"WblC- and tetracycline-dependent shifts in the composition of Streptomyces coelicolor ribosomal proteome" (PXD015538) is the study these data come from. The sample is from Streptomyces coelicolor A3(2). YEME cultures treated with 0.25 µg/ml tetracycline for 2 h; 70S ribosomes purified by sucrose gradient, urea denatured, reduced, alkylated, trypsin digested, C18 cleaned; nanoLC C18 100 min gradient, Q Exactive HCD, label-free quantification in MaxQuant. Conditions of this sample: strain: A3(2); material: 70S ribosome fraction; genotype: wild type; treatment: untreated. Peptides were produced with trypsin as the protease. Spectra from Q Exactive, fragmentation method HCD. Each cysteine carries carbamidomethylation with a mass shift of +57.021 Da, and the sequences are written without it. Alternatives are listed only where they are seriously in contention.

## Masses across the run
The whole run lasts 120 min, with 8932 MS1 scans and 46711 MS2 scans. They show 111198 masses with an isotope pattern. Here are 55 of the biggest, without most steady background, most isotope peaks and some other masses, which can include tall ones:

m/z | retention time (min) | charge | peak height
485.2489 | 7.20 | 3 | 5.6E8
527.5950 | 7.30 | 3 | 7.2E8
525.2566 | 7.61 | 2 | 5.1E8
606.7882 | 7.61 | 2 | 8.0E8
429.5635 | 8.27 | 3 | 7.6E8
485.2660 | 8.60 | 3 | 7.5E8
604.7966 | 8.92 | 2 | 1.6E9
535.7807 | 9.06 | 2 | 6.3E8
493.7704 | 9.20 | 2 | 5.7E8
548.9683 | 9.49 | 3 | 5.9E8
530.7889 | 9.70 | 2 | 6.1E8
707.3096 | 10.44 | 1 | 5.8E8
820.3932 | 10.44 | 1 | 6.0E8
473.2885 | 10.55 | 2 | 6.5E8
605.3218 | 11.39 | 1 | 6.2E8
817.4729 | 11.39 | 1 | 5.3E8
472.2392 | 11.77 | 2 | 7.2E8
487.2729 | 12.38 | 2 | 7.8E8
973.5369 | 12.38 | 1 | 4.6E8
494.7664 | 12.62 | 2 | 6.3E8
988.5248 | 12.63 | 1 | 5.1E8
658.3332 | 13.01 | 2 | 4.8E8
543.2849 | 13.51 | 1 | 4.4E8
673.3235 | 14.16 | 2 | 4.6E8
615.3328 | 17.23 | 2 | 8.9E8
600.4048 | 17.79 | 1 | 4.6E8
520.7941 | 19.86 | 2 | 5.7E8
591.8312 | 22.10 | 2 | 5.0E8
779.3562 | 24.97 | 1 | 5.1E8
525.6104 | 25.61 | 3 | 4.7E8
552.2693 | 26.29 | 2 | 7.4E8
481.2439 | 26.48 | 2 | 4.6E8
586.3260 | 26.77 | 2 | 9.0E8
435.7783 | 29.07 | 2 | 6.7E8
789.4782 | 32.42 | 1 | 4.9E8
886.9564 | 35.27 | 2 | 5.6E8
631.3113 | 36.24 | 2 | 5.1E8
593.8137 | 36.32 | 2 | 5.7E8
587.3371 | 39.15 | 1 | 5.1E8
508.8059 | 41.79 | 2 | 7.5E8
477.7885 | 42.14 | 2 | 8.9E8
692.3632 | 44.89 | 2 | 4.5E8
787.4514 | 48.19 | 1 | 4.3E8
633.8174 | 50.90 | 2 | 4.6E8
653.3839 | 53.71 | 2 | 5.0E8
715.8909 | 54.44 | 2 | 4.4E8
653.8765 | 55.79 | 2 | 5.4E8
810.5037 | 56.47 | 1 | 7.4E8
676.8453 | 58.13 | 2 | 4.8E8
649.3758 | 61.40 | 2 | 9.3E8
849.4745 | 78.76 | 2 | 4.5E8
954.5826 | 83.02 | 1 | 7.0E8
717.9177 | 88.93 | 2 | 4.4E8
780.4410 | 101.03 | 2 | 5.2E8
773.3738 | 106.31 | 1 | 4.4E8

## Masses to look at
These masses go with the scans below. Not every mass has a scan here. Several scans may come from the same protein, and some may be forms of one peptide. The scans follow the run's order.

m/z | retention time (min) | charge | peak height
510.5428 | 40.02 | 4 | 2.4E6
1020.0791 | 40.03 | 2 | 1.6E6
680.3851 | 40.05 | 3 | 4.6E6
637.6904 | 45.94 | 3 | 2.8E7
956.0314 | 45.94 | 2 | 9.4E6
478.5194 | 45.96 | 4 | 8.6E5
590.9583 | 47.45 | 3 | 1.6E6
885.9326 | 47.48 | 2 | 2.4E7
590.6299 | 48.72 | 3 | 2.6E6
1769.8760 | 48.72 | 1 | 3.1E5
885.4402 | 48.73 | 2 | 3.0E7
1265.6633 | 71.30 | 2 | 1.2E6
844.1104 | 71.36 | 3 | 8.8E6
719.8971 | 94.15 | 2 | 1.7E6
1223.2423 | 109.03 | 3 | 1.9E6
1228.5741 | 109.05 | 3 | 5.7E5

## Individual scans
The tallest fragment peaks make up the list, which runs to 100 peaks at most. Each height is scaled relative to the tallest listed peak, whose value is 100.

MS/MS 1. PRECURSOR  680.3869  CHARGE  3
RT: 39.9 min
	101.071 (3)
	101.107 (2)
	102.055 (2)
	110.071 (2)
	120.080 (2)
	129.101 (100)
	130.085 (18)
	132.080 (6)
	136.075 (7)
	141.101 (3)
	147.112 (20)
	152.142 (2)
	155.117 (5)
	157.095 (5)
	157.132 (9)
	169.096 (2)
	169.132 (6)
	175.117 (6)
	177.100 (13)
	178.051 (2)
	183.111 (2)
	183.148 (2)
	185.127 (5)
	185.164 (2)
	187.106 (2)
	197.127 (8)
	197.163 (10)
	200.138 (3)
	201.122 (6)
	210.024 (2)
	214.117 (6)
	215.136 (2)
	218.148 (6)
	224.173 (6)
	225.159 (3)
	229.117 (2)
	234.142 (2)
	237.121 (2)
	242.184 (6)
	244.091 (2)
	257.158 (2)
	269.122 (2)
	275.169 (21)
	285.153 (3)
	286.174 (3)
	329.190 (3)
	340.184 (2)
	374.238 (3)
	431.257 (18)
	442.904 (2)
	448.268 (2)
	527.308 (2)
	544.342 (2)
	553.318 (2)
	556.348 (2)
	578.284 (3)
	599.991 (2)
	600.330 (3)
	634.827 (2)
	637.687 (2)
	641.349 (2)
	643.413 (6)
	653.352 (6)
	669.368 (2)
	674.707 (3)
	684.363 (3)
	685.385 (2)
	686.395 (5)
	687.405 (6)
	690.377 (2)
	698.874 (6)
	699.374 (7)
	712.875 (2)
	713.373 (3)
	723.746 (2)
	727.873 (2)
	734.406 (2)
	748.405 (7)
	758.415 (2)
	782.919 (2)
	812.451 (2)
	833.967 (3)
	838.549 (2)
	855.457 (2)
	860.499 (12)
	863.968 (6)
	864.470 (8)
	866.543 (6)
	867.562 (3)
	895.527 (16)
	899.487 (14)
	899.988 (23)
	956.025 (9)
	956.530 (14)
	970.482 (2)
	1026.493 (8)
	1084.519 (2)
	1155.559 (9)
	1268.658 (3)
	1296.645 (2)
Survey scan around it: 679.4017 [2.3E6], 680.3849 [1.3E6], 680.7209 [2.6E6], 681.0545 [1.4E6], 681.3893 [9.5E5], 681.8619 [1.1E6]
Leading candidate: KLAGGKRVENVEDVLGVGAK
Estimated probability: 0.99
Source protein: Polyribonucleotide nucleotidyltransferase (pnp, Q8CJQ6)
Fragment ions: y1 (147.112), y2 (218.148), y3 (275.169), y4 (374.238), y5 (431.257), y6 (544.342), y7 (643.413), y17^2+ (863.968), y18^2+ (899.487), y18^3+ (599.991), y19^2+ (956.025), y19^3+ (637.687), b2 (242.184), b10^2+ (527.308), b13^2+ (698.874), b14^2+ (748.405), y1-18 (129.101), y1-17 (130.085), y2-18 (200.138), y2-17 (201.122), y3-18 (257.158), y17-17^2+ (855.457), b2-18 (224.173), b2-17 (225.159), a1 (101.107), prec-17^3+ (674.707), internal GVG (214.117), internal GVGA (285.153), immonium E (102.055), y18^3+ isotope (600.330), b13^2+ isotope (699.374), y17^2+ isotope (864.470), y18^2+ isotope (899.988), y19^2+ isotope (956.530)

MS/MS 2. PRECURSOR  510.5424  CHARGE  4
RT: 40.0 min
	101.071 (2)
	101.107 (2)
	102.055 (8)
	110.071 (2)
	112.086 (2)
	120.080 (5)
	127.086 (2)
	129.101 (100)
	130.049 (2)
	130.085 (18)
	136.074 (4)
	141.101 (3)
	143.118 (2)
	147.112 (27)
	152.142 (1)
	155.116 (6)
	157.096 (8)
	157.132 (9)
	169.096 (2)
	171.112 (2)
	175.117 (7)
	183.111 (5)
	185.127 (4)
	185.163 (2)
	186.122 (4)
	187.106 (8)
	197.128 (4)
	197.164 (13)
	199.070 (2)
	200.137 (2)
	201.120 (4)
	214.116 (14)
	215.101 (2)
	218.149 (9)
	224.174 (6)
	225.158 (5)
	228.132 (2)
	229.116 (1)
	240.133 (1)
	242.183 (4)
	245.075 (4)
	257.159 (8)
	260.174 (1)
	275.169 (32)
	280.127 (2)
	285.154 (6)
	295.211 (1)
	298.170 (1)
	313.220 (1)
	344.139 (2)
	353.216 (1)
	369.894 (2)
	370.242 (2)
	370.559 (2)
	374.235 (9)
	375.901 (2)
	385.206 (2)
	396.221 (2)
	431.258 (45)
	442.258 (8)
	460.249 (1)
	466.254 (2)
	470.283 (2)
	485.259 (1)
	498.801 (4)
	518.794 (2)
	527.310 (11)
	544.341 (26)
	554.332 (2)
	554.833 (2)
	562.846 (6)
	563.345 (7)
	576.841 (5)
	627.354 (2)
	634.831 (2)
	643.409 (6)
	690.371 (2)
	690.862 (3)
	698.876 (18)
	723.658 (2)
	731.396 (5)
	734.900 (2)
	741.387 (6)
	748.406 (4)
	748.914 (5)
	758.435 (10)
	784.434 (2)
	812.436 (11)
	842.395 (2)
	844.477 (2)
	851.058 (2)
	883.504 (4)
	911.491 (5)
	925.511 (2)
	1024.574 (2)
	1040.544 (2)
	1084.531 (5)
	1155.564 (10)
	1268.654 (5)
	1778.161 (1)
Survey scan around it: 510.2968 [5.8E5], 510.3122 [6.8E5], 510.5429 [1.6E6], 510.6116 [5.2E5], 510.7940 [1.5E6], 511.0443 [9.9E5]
The same neutral mass as scan 1, in a different charge state and at about the same time. Shared peaks include scan 1's b14^2+, y1, y2, y3, y4, y5, y6 and y7.
Leading candidate: KLAGGKRVENVEDVLGVGAK
Estimated probability: 0.99
Source protein: Polyribonucleotide nucleotidyltransferase (pnp, Q8CJQ6)
Fragment ions: y1 (147.112), y2 (218.149), y3 (275.169), y4 (374.235), y5 (431.258), y6 (544.341), y7 (643.409), y8 (758.435), b2 (242.183), b3 (313.220), b4 (370.242), b9^2+ (470.283), b10^2+ (527.310), b11^2+ (576.841), b13^2+ (698.876), b13^3+ (466.254), b14^2+ (748.406), y1-18 (129.101), y1-17 (130.085), y2-18 (200.137), y2-17 (201.120), y3-18 (257.159), y10-17^2+ (485.259), b2-18 (224.174), b2-17 (225.158), b3-18 (295.211), b4-17 (353.216), b10-17^2+ (518.794), a1 (101.107), internal LG-28 (143.118), internal GV (157.096), internal LA-28 (157.132), internal LG (171.112), internal LA (185.127), internal GK (186.122), internal DV-28 (187.106), internal NV (214.116), internal DV (215.101), internal VGA (228.132), internal VE (229.116), internal ED (245.075), internal GVGA (285.154), internal DVLG (385.206), immonium E (102.055), immonium R-17 (112.086), b14^2+ isotope (748.914)

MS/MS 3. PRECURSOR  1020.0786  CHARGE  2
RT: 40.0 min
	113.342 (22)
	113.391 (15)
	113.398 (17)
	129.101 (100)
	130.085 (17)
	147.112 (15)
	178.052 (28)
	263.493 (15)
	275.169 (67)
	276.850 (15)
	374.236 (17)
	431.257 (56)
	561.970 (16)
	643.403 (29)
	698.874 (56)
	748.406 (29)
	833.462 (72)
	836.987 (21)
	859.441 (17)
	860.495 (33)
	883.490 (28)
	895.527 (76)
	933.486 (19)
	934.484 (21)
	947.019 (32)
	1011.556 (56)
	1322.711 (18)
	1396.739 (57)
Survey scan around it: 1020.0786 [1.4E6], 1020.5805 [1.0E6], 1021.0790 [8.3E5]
Same neutral mass as scan 2, in a different charge state and at about the same time. Recurring here: that scan's b13^2+, b14^2+, y1, y3, y4, y5 and y7.
Leading candidate: KLAGGKRVENVEDVLGVGAK
Estimated probability: 0.90
Source protein: Polyribonucleotide nucleotidyltransferase (pnp, Q8CJQ6)
Fragment ions: y1 (147.112), y3 (275.169), y4 (374.236), y5 (431.257), y7 (643.403), b13 (1396.739), b13^2+ (698.874), b14^2+ (748.406), b16^2+ (833.462), b19^2+ (947.019), y1-18 (129.101), y1-17 (130.085), prec-17^2+ (1011.556)

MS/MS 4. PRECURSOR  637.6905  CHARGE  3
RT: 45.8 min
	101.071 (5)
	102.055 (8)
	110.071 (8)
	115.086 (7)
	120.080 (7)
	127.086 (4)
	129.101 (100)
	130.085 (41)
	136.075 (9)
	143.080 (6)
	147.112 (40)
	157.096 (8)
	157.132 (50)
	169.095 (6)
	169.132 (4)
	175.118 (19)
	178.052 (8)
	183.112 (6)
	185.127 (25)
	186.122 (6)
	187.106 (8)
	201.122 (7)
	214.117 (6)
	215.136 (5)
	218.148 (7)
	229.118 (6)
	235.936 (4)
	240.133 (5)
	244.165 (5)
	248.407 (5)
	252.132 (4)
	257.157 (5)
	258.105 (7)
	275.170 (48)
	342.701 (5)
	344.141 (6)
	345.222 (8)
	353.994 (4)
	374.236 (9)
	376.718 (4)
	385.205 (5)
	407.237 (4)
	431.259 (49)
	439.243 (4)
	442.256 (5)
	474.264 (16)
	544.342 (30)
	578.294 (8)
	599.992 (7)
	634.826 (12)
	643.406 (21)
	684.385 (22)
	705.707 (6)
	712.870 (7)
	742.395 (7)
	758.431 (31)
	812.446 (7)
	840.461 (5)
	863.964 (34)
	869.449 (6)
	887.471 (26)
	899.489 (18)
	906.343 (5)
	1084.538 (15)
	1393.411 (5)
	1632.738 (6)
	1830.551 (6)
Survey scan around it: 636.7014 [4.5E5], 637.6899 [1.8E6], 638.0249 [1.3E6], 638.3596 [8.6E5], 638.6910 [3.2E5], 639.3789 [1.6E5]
Against scan 1, the neutral mass is about 128.09 Da lighter. Recurring here: that scan's y3, y4, y5, y6, y7, y17^2+, y18^2+ and y18^3+. Moved by the same mass, divided by the ion's charge: that scan's b13^2+ to 634.826 (b12^2+ here).
Leading candidate: LAGGKRVENVEDVLGVGAK
Estimated probability: 0.99
Source protein: Polyribonucleotide nucleotidyltransferase (pnp, Q8CJQ6)
Fragment ions: y1 (147.112), y2 (218.148), y3 (275.170), y4 (374.236), y5 (431.259), y6 (544.342), y7 (643.406), y8 (758.431), y9 (887.471), y17^2+ (863.964), y18^2+ (899.489), y18^3+ (599.992), b2 (185.127), b12^2+ (634.826), y1-18 (129.101), y1-17 (130.085), y2-17 (201.122), y3-18 (257.157), y9-18 (869.449), a2 (157.132), internal GV (157.096), internal GK (186.122), internal NV (214.117), internal VE (229.118), internal VED (344.141), internal DVLG (385.205), immonium E (102.055)

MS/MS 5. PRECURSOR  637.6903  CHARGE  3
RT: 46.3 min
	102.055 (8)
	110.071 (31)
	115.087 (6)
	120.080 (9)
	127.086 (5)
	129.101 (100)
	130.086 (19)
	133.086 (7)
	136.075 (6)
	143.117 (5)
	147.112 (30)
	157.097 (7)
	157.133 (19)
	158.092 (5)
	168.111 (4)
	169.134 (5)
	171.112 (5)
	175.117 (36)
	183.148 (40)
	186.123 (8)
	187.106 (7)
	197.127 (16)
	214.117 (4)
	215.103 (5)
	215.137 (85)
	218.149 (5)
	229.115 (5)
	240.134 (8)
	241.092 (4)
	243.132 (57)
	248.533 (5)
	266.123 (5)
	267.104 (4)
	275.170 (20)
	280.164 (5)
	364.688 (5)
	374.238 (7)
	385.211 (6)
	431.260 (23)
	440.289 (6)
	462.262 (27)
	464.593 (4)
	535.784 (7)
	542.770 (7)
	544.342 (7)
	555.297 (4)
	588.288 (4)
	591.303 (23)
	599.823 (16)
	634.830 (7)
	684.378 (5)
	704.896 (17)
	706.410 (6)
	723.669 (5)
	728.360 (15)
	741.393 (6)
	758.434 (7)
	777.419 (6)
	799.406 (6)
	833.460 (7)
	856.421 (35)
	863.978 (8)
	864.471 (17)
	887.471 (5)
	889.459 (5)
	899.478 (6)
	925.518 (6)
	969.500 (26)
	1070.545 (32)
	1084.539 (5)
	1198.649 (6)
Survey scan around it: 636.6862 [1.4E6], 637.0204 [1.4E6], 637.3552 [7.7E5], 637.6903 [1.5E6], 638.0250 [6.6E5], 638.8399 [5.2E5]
Same precursor as scan 4. The peaks in common include that scan's y2, y3, y4, y5, y6, y8, y9 and y17^2+.
Leading candidate: LAGGKRVENVEDVLGVGAK
Estimated probability: 0.99
Source protein: Polyribonucleotide nucleotidyltransferase (pnp, Q8CJQ6)
Fragment ions: y1 (147.112), y2 (218.149), y3 (275.170), y4 (374.238), y5 (431.260), y6 (544.342), y8 (758.434), y9 (887.471), y17^2+ (863.978), b9 (925.518), b12^2+ (634.830), y1-18 (129.101), y1-17 (130.086), a2 (157.133), immonium E (102.055)
Further peaks fit a co-eluting peptide: IELGSPIKTLGAHETSVR, 3+, precursor 636.69. Ions: y1 (175.117), b2 (243.132), y4 (462.262), y5 (591.303), y6 (728.360), y7 (799.406), y8 (856.421), y9 (969.500), y11 (1198.649)

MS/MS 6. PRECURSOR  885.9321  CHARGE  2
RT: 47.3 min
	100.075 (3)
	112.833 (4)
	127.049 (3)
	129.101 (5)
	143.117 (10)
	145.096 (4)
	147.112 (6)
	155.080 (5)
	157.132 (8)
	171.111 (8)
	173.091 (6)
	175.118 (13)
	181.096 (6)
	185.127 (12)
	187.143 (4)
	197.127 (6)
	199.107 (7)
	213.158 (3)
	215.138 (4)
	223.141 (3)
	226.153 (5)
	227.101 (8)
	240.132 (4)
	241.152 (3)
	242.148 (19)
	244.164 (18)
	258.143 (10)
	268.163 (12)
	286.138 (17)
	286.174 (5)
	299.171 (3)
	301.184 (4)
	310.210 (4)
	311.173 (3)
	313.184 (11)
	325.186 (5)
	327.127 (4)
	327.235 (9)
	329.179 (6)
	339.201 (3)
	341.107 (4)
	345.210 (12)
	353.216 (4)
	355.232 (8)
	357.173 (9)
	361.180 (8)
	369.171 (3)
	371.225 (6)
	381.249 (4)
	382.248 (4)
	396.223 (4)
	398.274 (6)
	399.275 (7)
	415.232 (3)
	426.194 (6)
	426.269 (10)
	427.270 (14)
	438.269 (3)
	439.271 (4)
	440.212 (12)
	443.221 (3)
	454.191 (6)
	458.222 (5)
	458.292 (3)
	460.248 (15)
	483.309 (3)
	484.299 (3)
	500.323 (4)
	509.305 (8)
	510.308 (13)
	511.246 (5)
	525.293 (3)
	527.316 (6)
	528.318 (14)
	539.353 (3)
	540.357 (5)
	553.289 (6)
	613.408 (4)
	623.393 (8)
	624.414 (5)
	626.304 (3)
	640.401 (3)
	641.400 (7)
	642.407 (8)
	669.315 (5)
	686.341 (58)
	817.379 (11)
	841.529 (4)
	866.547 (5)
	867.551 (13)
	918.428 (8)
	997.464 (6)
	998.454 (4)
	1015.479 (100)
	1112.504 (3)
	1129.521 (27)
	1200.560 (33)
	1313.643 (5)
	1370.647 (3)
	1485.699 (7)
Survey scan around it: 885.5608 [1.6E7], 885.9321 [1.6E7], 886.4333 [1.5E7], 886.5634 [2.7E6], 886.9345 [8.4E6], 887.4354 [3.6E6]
Leading candidate: ATIN[Deamidated]GIANPTMPEVGER
Estimated probability: 0.99
Source protein: Polyribonucleotide nucleotidyltransferase (pnp, Q8CJQ6)
Fragment ions: y1 (175.118), y3 (361.180), y4 (460.248), y6 (686.341), y7 (817.379), y8 (918.428), y9 (1015.479), y10 (1129.521), y11 (1200.560), y12 (1313.643), y14 (1485.699), b2 (173.091), b3 (286.174), b5 (458.222), y4-17 (443.221), y6-17 (669.315), y9-18 (997.464), y9-17 (998.454), y10-17 (1112.504), b2-18 (155.080), b3-18 (268.163), b5-18 (440.212), b6-18 (553.289), a2 (145.096), internal GI-28 (143.117), internal IA-28 (157.132), internal GI (171.111), internal PT-18 (181.096), internal IA (185.127), internal TI-28 (187.143), internal TI-18 (197.127), internal PT (199.107), internal TI (215.138), internal PE (227.101), internal GIA (242.148), internal IN[Deamidated]G (286.138), internal IAN (299.171), internal N[Deamidated]GIA (357.173), internal IANP (396.223)

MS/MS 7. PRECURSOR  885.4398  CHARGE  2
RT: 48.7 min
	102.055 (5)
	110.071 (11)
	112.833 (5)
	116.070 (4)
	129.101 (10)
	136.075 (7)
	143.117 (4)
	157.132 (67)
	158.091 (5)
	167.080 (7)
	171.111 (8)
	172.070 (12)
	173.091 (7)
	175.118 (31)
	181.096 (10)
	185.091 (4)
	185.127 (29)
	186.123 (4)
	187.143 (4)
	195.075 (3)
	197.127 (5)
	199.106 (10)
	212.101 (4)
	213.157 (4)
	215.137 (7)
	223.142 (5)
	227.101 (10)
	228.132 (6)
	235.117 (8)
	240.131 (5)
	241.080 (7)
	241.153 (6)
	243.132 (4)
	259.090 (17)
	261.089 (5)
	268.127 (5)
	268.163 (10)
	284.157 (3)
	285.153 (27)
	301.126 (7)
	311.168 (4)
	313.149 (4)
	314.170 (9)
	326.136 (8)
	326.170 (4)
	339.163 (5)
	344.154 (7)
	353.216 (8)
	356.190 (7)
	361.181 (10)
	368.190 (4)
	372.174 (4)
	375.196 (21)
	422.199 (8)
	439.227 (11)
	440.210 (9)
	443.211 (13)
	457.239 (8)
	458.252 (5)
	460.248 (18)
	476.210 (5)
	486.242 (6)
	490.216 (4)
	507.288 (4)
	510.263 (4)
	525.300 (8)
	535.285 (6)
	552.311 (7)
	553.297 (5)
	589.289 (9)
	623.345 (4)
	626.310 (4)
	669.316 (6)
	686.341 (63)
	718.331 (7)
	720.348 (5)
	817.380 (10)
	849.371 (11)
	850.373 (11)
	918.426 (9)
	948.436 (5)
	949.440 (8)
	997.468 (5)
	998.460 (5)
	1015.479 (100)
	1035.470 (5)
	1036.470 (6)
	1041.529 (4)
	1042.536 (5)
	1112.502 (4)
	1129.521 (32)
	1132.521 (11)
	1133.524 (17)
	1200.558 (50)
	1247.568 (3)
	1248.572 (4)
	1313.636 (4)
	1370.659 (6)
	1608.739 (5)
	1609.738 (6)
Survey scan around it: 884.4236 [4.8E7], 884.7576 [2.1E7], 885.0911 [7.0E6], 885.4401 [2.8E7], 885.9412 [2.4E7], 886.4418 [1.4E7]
Relative to scan 6, this peptide measures about 0.98 Da lighter. Shared peaks include that scan's y4, y6, y7, y8, y9, y10, y11 and y12. Shifted by that mass: that scan's b5 to 457.239.
Leading candidate: ATINGIANPTMPEVGER
Estimated probability: 0.99
Source protein: Polyribonucleotide nucleotidyltransferase (pnp, Q8CJQ6)
Fragment ions: y1 (175.118), y3 (361.181), y4 (460.248), y5 (589.289), y6 (686.341), y7 (817.380), y8 (918.426), y9 (1015.479), y10 (1129.521), y11 (1200.558), y12 (1313.636), y13 (1370.659), b2 (173.091), b5 (457.239), y1-17 (158.091), y3-17 (344.154), y6-17 (669.316), y9-18 (997.468), y9-17 (998.460), y10-17 (1112.502), b3-18 (268.163), b5-18 (439.227), b5-17 (440.210), b6-18 (552.311), b6-17 (553.297), b7-18 (623.345), internal GI-28 (143.117), internal IA-28 (157.132), internal GI (171.111), internal NG (172.070), internal PT-18 (181.096), internal IA (185.127), internal TI-28 (187.143), internal TI-18 (197.127), internal PT (199.106), internal NP (212.101), internal TI (215.137), internal PE (227.101), internal IN (228.132), internal ING (285.153), internal NPT (313.149), internal PEV (326.170), internal NGIA (356.190), immonium E (102.055)

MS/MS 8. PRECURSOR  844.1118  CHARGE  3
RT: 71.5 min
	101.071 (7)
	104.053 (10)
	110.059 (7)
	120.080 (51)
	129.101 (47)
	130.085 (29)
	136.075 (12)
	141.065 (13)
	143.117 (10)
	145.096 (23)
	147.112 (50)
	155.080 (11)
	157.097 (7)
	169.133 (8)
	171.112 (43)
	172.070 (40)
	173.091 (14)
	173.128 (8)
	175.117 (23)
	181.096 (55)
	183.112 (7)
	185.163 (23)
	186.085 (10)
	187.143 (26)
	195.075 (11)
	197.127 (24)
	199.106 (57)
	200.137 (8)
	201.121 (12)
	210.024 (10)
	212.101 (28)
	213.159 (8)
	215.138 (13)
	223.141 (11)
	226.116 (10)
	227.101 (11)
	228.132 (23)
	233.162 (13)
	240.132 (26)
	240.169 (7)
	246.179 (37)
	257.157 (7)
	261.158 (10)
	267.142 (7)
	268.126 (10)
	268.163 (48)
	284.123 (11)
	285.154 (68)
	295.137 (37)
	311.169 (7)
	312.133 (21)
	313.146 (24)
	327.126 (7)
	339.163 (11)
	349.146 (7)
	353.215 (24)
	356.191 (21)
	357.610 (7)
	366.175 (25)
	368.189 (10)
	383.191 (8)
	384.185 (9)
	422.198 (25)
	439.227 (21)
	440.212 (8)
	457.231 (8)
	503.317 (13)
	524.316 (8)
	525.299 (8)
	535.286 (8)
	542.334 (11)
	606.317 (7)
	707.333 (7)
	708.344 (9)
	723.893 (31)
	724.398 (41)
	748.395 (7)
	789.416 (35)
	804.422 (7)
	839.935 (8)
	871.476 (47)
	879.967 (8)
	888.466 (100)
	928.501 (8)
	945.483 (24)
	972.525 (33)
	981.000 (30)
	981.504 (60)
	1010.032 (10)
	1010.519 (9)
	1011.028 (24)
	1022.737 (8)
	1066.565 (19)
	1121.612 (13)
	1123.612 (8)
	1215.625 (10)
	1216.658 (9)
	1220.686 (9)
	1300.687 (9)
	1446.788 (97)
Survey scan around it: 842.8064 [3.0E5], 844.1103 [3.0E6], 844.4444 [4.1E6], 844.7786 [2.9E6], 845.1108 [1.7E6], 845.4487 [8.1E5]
Compared with scan 7, this peptide measures about 760.45 Da heavier. The peaks in common include that scan's b2 and b5. Shifted by that mass: scan 7's y3 to 1121.612 (y10 here), y4 to 1220.686 (y11 here), y6 to 1446.788 (y13 here).
Leading candidate: ATINGIANPTMPEVGERYLGTVVK
Estimated probability: 0.99
Source protein: Polyribonucleotide nucleotidyltransferase (pnp, Q8CJQ6)
Fragment ions: y1 (147.112), y2 (246.179), y3^2+ (173.128), y5 (503.317), y10 (1121.612), y11 (1220.686), y13 (1446.788), y13^2+ (723.893), y14^2+ (789.416), y15^2+ (839.935), y16^2+ (888.466), y17^2+ (945.483), y18^2+ (981.000), b2 (173.091), b5 (457.231), y1-18 (129.101), y1-17 (130.085), y4-17^2+ (215.138), y16-17^2+ (879.967), b2-18 (155.080), b3-18 (268.163), b4-17 (383.191), b5-18 (439.227), b5-17 (440.212), a2 (145.096), internal ING (285.154), internal NPT-18 (295.137), internal NPT (313.146), internal NGIA (356.191), internal ANPT (384.185), immonium M (104.053), immonium Y (136.075), y13^2+ isotope (724.398), y18^2+ isotope (981.504)

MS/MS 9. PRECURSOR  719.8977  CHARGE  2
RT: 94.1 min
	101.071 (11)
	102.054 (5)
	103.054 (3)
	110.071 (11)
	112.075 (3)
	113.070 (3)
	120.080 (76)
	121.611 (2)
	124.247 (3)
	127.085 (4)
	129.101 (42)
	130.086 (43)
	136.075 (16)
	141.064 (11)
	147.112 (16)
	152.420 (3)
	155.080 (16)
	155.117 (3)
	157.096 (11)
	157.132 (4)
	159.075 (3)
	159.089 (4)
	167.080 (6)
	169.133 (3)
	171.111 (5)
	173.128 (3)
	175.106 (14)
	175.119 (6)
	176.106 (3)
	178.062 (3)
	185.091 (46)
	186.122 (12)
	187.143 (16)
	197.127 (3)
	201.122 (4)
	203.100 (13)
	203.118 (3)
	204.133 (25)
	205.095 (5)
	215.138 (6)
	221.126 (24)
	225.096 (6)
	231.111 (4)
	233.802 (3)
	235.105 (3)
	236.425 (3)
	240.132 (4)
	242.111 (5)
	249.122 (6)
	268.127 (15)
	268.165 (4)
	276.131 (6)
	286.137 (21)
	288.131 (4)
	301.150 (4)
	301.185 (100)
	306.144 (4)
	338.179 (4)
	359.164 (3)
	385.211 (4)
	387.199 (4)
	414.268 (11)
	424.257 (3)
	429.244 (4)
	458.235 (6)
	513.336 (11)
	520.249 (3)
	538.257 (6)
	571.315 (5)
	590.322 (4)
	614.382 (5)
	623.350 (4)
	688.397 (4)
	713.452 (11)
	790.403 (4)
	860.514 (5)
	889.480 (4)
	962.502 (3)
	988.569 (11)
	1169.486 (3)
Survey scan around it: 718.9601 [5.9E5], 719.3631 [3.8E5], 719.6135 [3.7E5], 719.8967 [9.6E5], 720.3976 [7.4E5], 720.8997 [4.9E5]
Leading candidate: TTTFGAFVSLLPGK
Estimated probability: 0.99
Source protein: Polyribonucleotide nucleotidyltransferase (pnp, Q8CJQ6)
Fragment ions: y1 (147.112), y2 (204.133), y3 (301.185), y4 (414.268), y6 (614.382), y7 (713.452), y8 (860.514), y10 (988.569), b2 (203.100), y1-18 (129.101), y1-17 (130.086), y2-18 (186.122), b2-18 (185.091), b3-18 (286.137), a2 (175.106), internal PG-28 (127.085), internal PG (155.080), internal SL-28 (173.128), internal SL (201.122), internal FG (205.095), internal TF-28 (221.126), internal TF-18 (231.111), internal TF (249.122), internal LPG (268.165), internal FGA (276.131), internal TFG-18 (288.131), internal TFG (306.144), immonium F (120.080)

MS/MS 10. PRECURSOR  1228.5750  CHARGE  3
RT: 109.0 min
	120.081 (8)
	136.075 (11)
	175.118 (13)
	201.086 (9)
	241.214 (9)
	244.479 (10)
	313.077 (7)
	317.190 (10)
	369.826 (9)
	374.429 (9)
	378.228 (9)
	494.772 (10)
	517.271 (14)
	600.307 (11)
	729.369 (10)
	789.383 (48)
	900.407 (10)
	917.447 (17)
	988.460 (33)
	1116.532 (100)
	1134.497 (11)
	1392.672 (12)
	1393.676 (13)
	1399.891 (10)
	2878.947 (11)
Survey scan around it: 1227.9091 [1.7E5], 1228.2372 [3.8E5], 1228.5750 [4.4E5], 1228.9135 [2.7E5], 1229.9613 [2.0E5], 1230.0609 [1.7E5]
Leading candidate: M[Oxidation]INQIQEDTGADITIEDDGTIYIGAAQGSQAEAAR via the M+2 peak
Estimated probability: 0.60
Source protein: Polyribonucleotide nucleotidyltransferase (pnp, Q8CJQ6), if the peptide is right
Fragment ions: y1 (175.118), y3 (317.190), y5 (517.271), y8 (789.383), y9 (917.447), y12 (1116.532), y14 (1392.672), b8 (988.460), y9-17 (900.407), internal AE (201.086), immonium Y (136.075), y14 isotope (1393.676)

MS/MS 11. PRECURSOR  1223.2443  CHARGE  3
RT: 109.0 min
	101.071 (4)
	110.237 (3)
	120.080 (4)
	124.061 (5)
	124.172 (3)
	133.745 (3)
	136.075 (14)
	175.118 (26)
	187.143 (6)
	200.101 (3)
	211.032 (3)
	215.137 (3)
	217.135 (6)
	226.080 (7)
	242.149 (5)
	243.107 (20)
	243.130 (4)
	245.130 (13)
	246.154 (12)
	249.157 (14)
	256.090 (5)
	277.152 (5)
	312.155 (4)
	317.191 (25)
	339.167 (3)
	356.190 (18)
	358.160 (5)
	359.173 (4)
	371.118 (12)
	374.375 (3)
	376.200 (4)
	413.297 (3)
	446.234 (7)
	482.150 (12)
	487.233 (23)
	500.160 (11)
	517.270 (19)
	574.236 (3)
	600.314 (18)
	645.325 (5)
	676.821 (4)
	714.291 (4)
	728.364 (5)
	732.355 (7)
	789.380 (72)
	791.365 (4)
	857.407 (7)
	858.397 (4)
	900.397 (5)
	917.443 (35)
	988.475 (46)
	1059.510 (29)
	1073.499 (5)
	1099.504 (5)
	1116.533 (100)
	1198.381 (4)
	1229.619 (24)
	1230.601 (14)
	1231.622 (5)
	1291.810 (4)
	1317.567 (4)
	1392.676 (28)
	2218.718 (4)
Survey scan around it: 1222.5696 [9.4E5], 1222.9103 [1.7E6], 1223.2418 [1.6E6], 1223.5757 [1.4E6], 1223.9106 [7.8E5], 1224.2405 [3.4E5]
Leading candidate: MINQIQEDTGADITIEDDGTIYIGAAQGSQAEAAR via the M+2 peak
Estimated probability: 0.98
Source protein: Polyribonucleotide nucleotidyltransferase (pnp, Q8CJQ6)
Fragment ions: y1 (175.118), y2 (246.154), y3 (317.191), y4 (446.234), y5 (517.270), y6 (645.325), y7 (732.355), y8 (789.380), y9 (917.443), y10 (988.475), y11 (1059.510), y12 (1116.533), y13 (1229.619), y14 (1392.676), b2 (245.130), b3 (359.173), b4 (487.233), b5 (600.314), b6 (728.364), b7 (857.407), y12-17 (1099.504), a2 (217.135), internal IT-28 (187.143), internal AQ (200.101), internal IT (215.137), internal QI (242.149), internal NQ (243.107), internal IE (243.130), internal IY-28 (249.157), internal IY (277.152), internal INQ (356.190), internal IED (358.160), immonium Q (101.071), immonium Y (136.075)

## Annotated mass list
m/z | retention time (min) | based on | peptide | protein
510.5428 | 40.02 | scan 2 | KLAGGKRVENVEDVLGVGAK | pnp
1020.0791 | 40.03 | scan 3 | KLAGGKRVENVEDVLGVGAK | pnp
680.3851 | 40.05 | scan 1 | KLAGGKRVENVEDVLGVGAK | pnp
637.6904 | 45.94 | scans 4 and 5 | LAGGKRVENVEDVLGVGAK | pnp
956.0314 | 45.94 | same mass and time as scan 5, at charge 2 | LAGGKRVENVEDVLGVGAK | pnp
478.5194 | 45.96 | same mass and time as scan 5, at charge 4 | LAGGKRVENVEDVLGVGAK | pnp
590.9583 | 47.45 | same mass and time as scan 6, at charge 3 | ATIN[Deamidated]GIANPTMPEVGER | pnp
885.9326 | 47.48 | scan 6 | ATIN[Deamidated]GIANPTMPEVGER | pnp
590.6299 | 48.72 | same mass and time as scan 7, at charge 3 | ATINGIANPTMPEVGER | pnp
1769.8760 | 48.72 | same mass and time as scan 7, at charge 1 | ATINGIANPTMPEVGER | pnp
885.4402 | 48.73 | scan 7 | ATINGIANPTMPEVGER | pnp
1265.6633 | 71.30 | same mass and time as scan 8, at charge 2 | ATINGIANPTMPEVGERYLGTVVK | pnp
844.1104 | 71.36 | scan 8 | ATINGIANPTMPEVGERYLGTVVK | pnp
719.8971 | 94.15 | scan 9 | TTTFGAFVSLLPGK | pnp
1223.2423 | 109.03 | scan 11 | MINQIQEDTGADITIEDDGTIYIGAAQGSQAEAAR via the M+2 peak | pnp
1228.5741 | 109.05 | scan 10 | M[Oxidation]INQIQEDTGADITIEDDGTIYIGAAQGSQAEAAR via the M+2 peak (uncertain) | pnp, if the peptide is right

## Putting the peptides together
- Scans 1, 2, 3, 4, 5, 6, 7, 8, 9 and 11: 6 peptides of Polyribonucleotide nucleotidyltransferase (pnp, Q8CJQ6). These scans cover residues 602-674 and 685-704 of its 739 residues. Scan 10 may belong here too.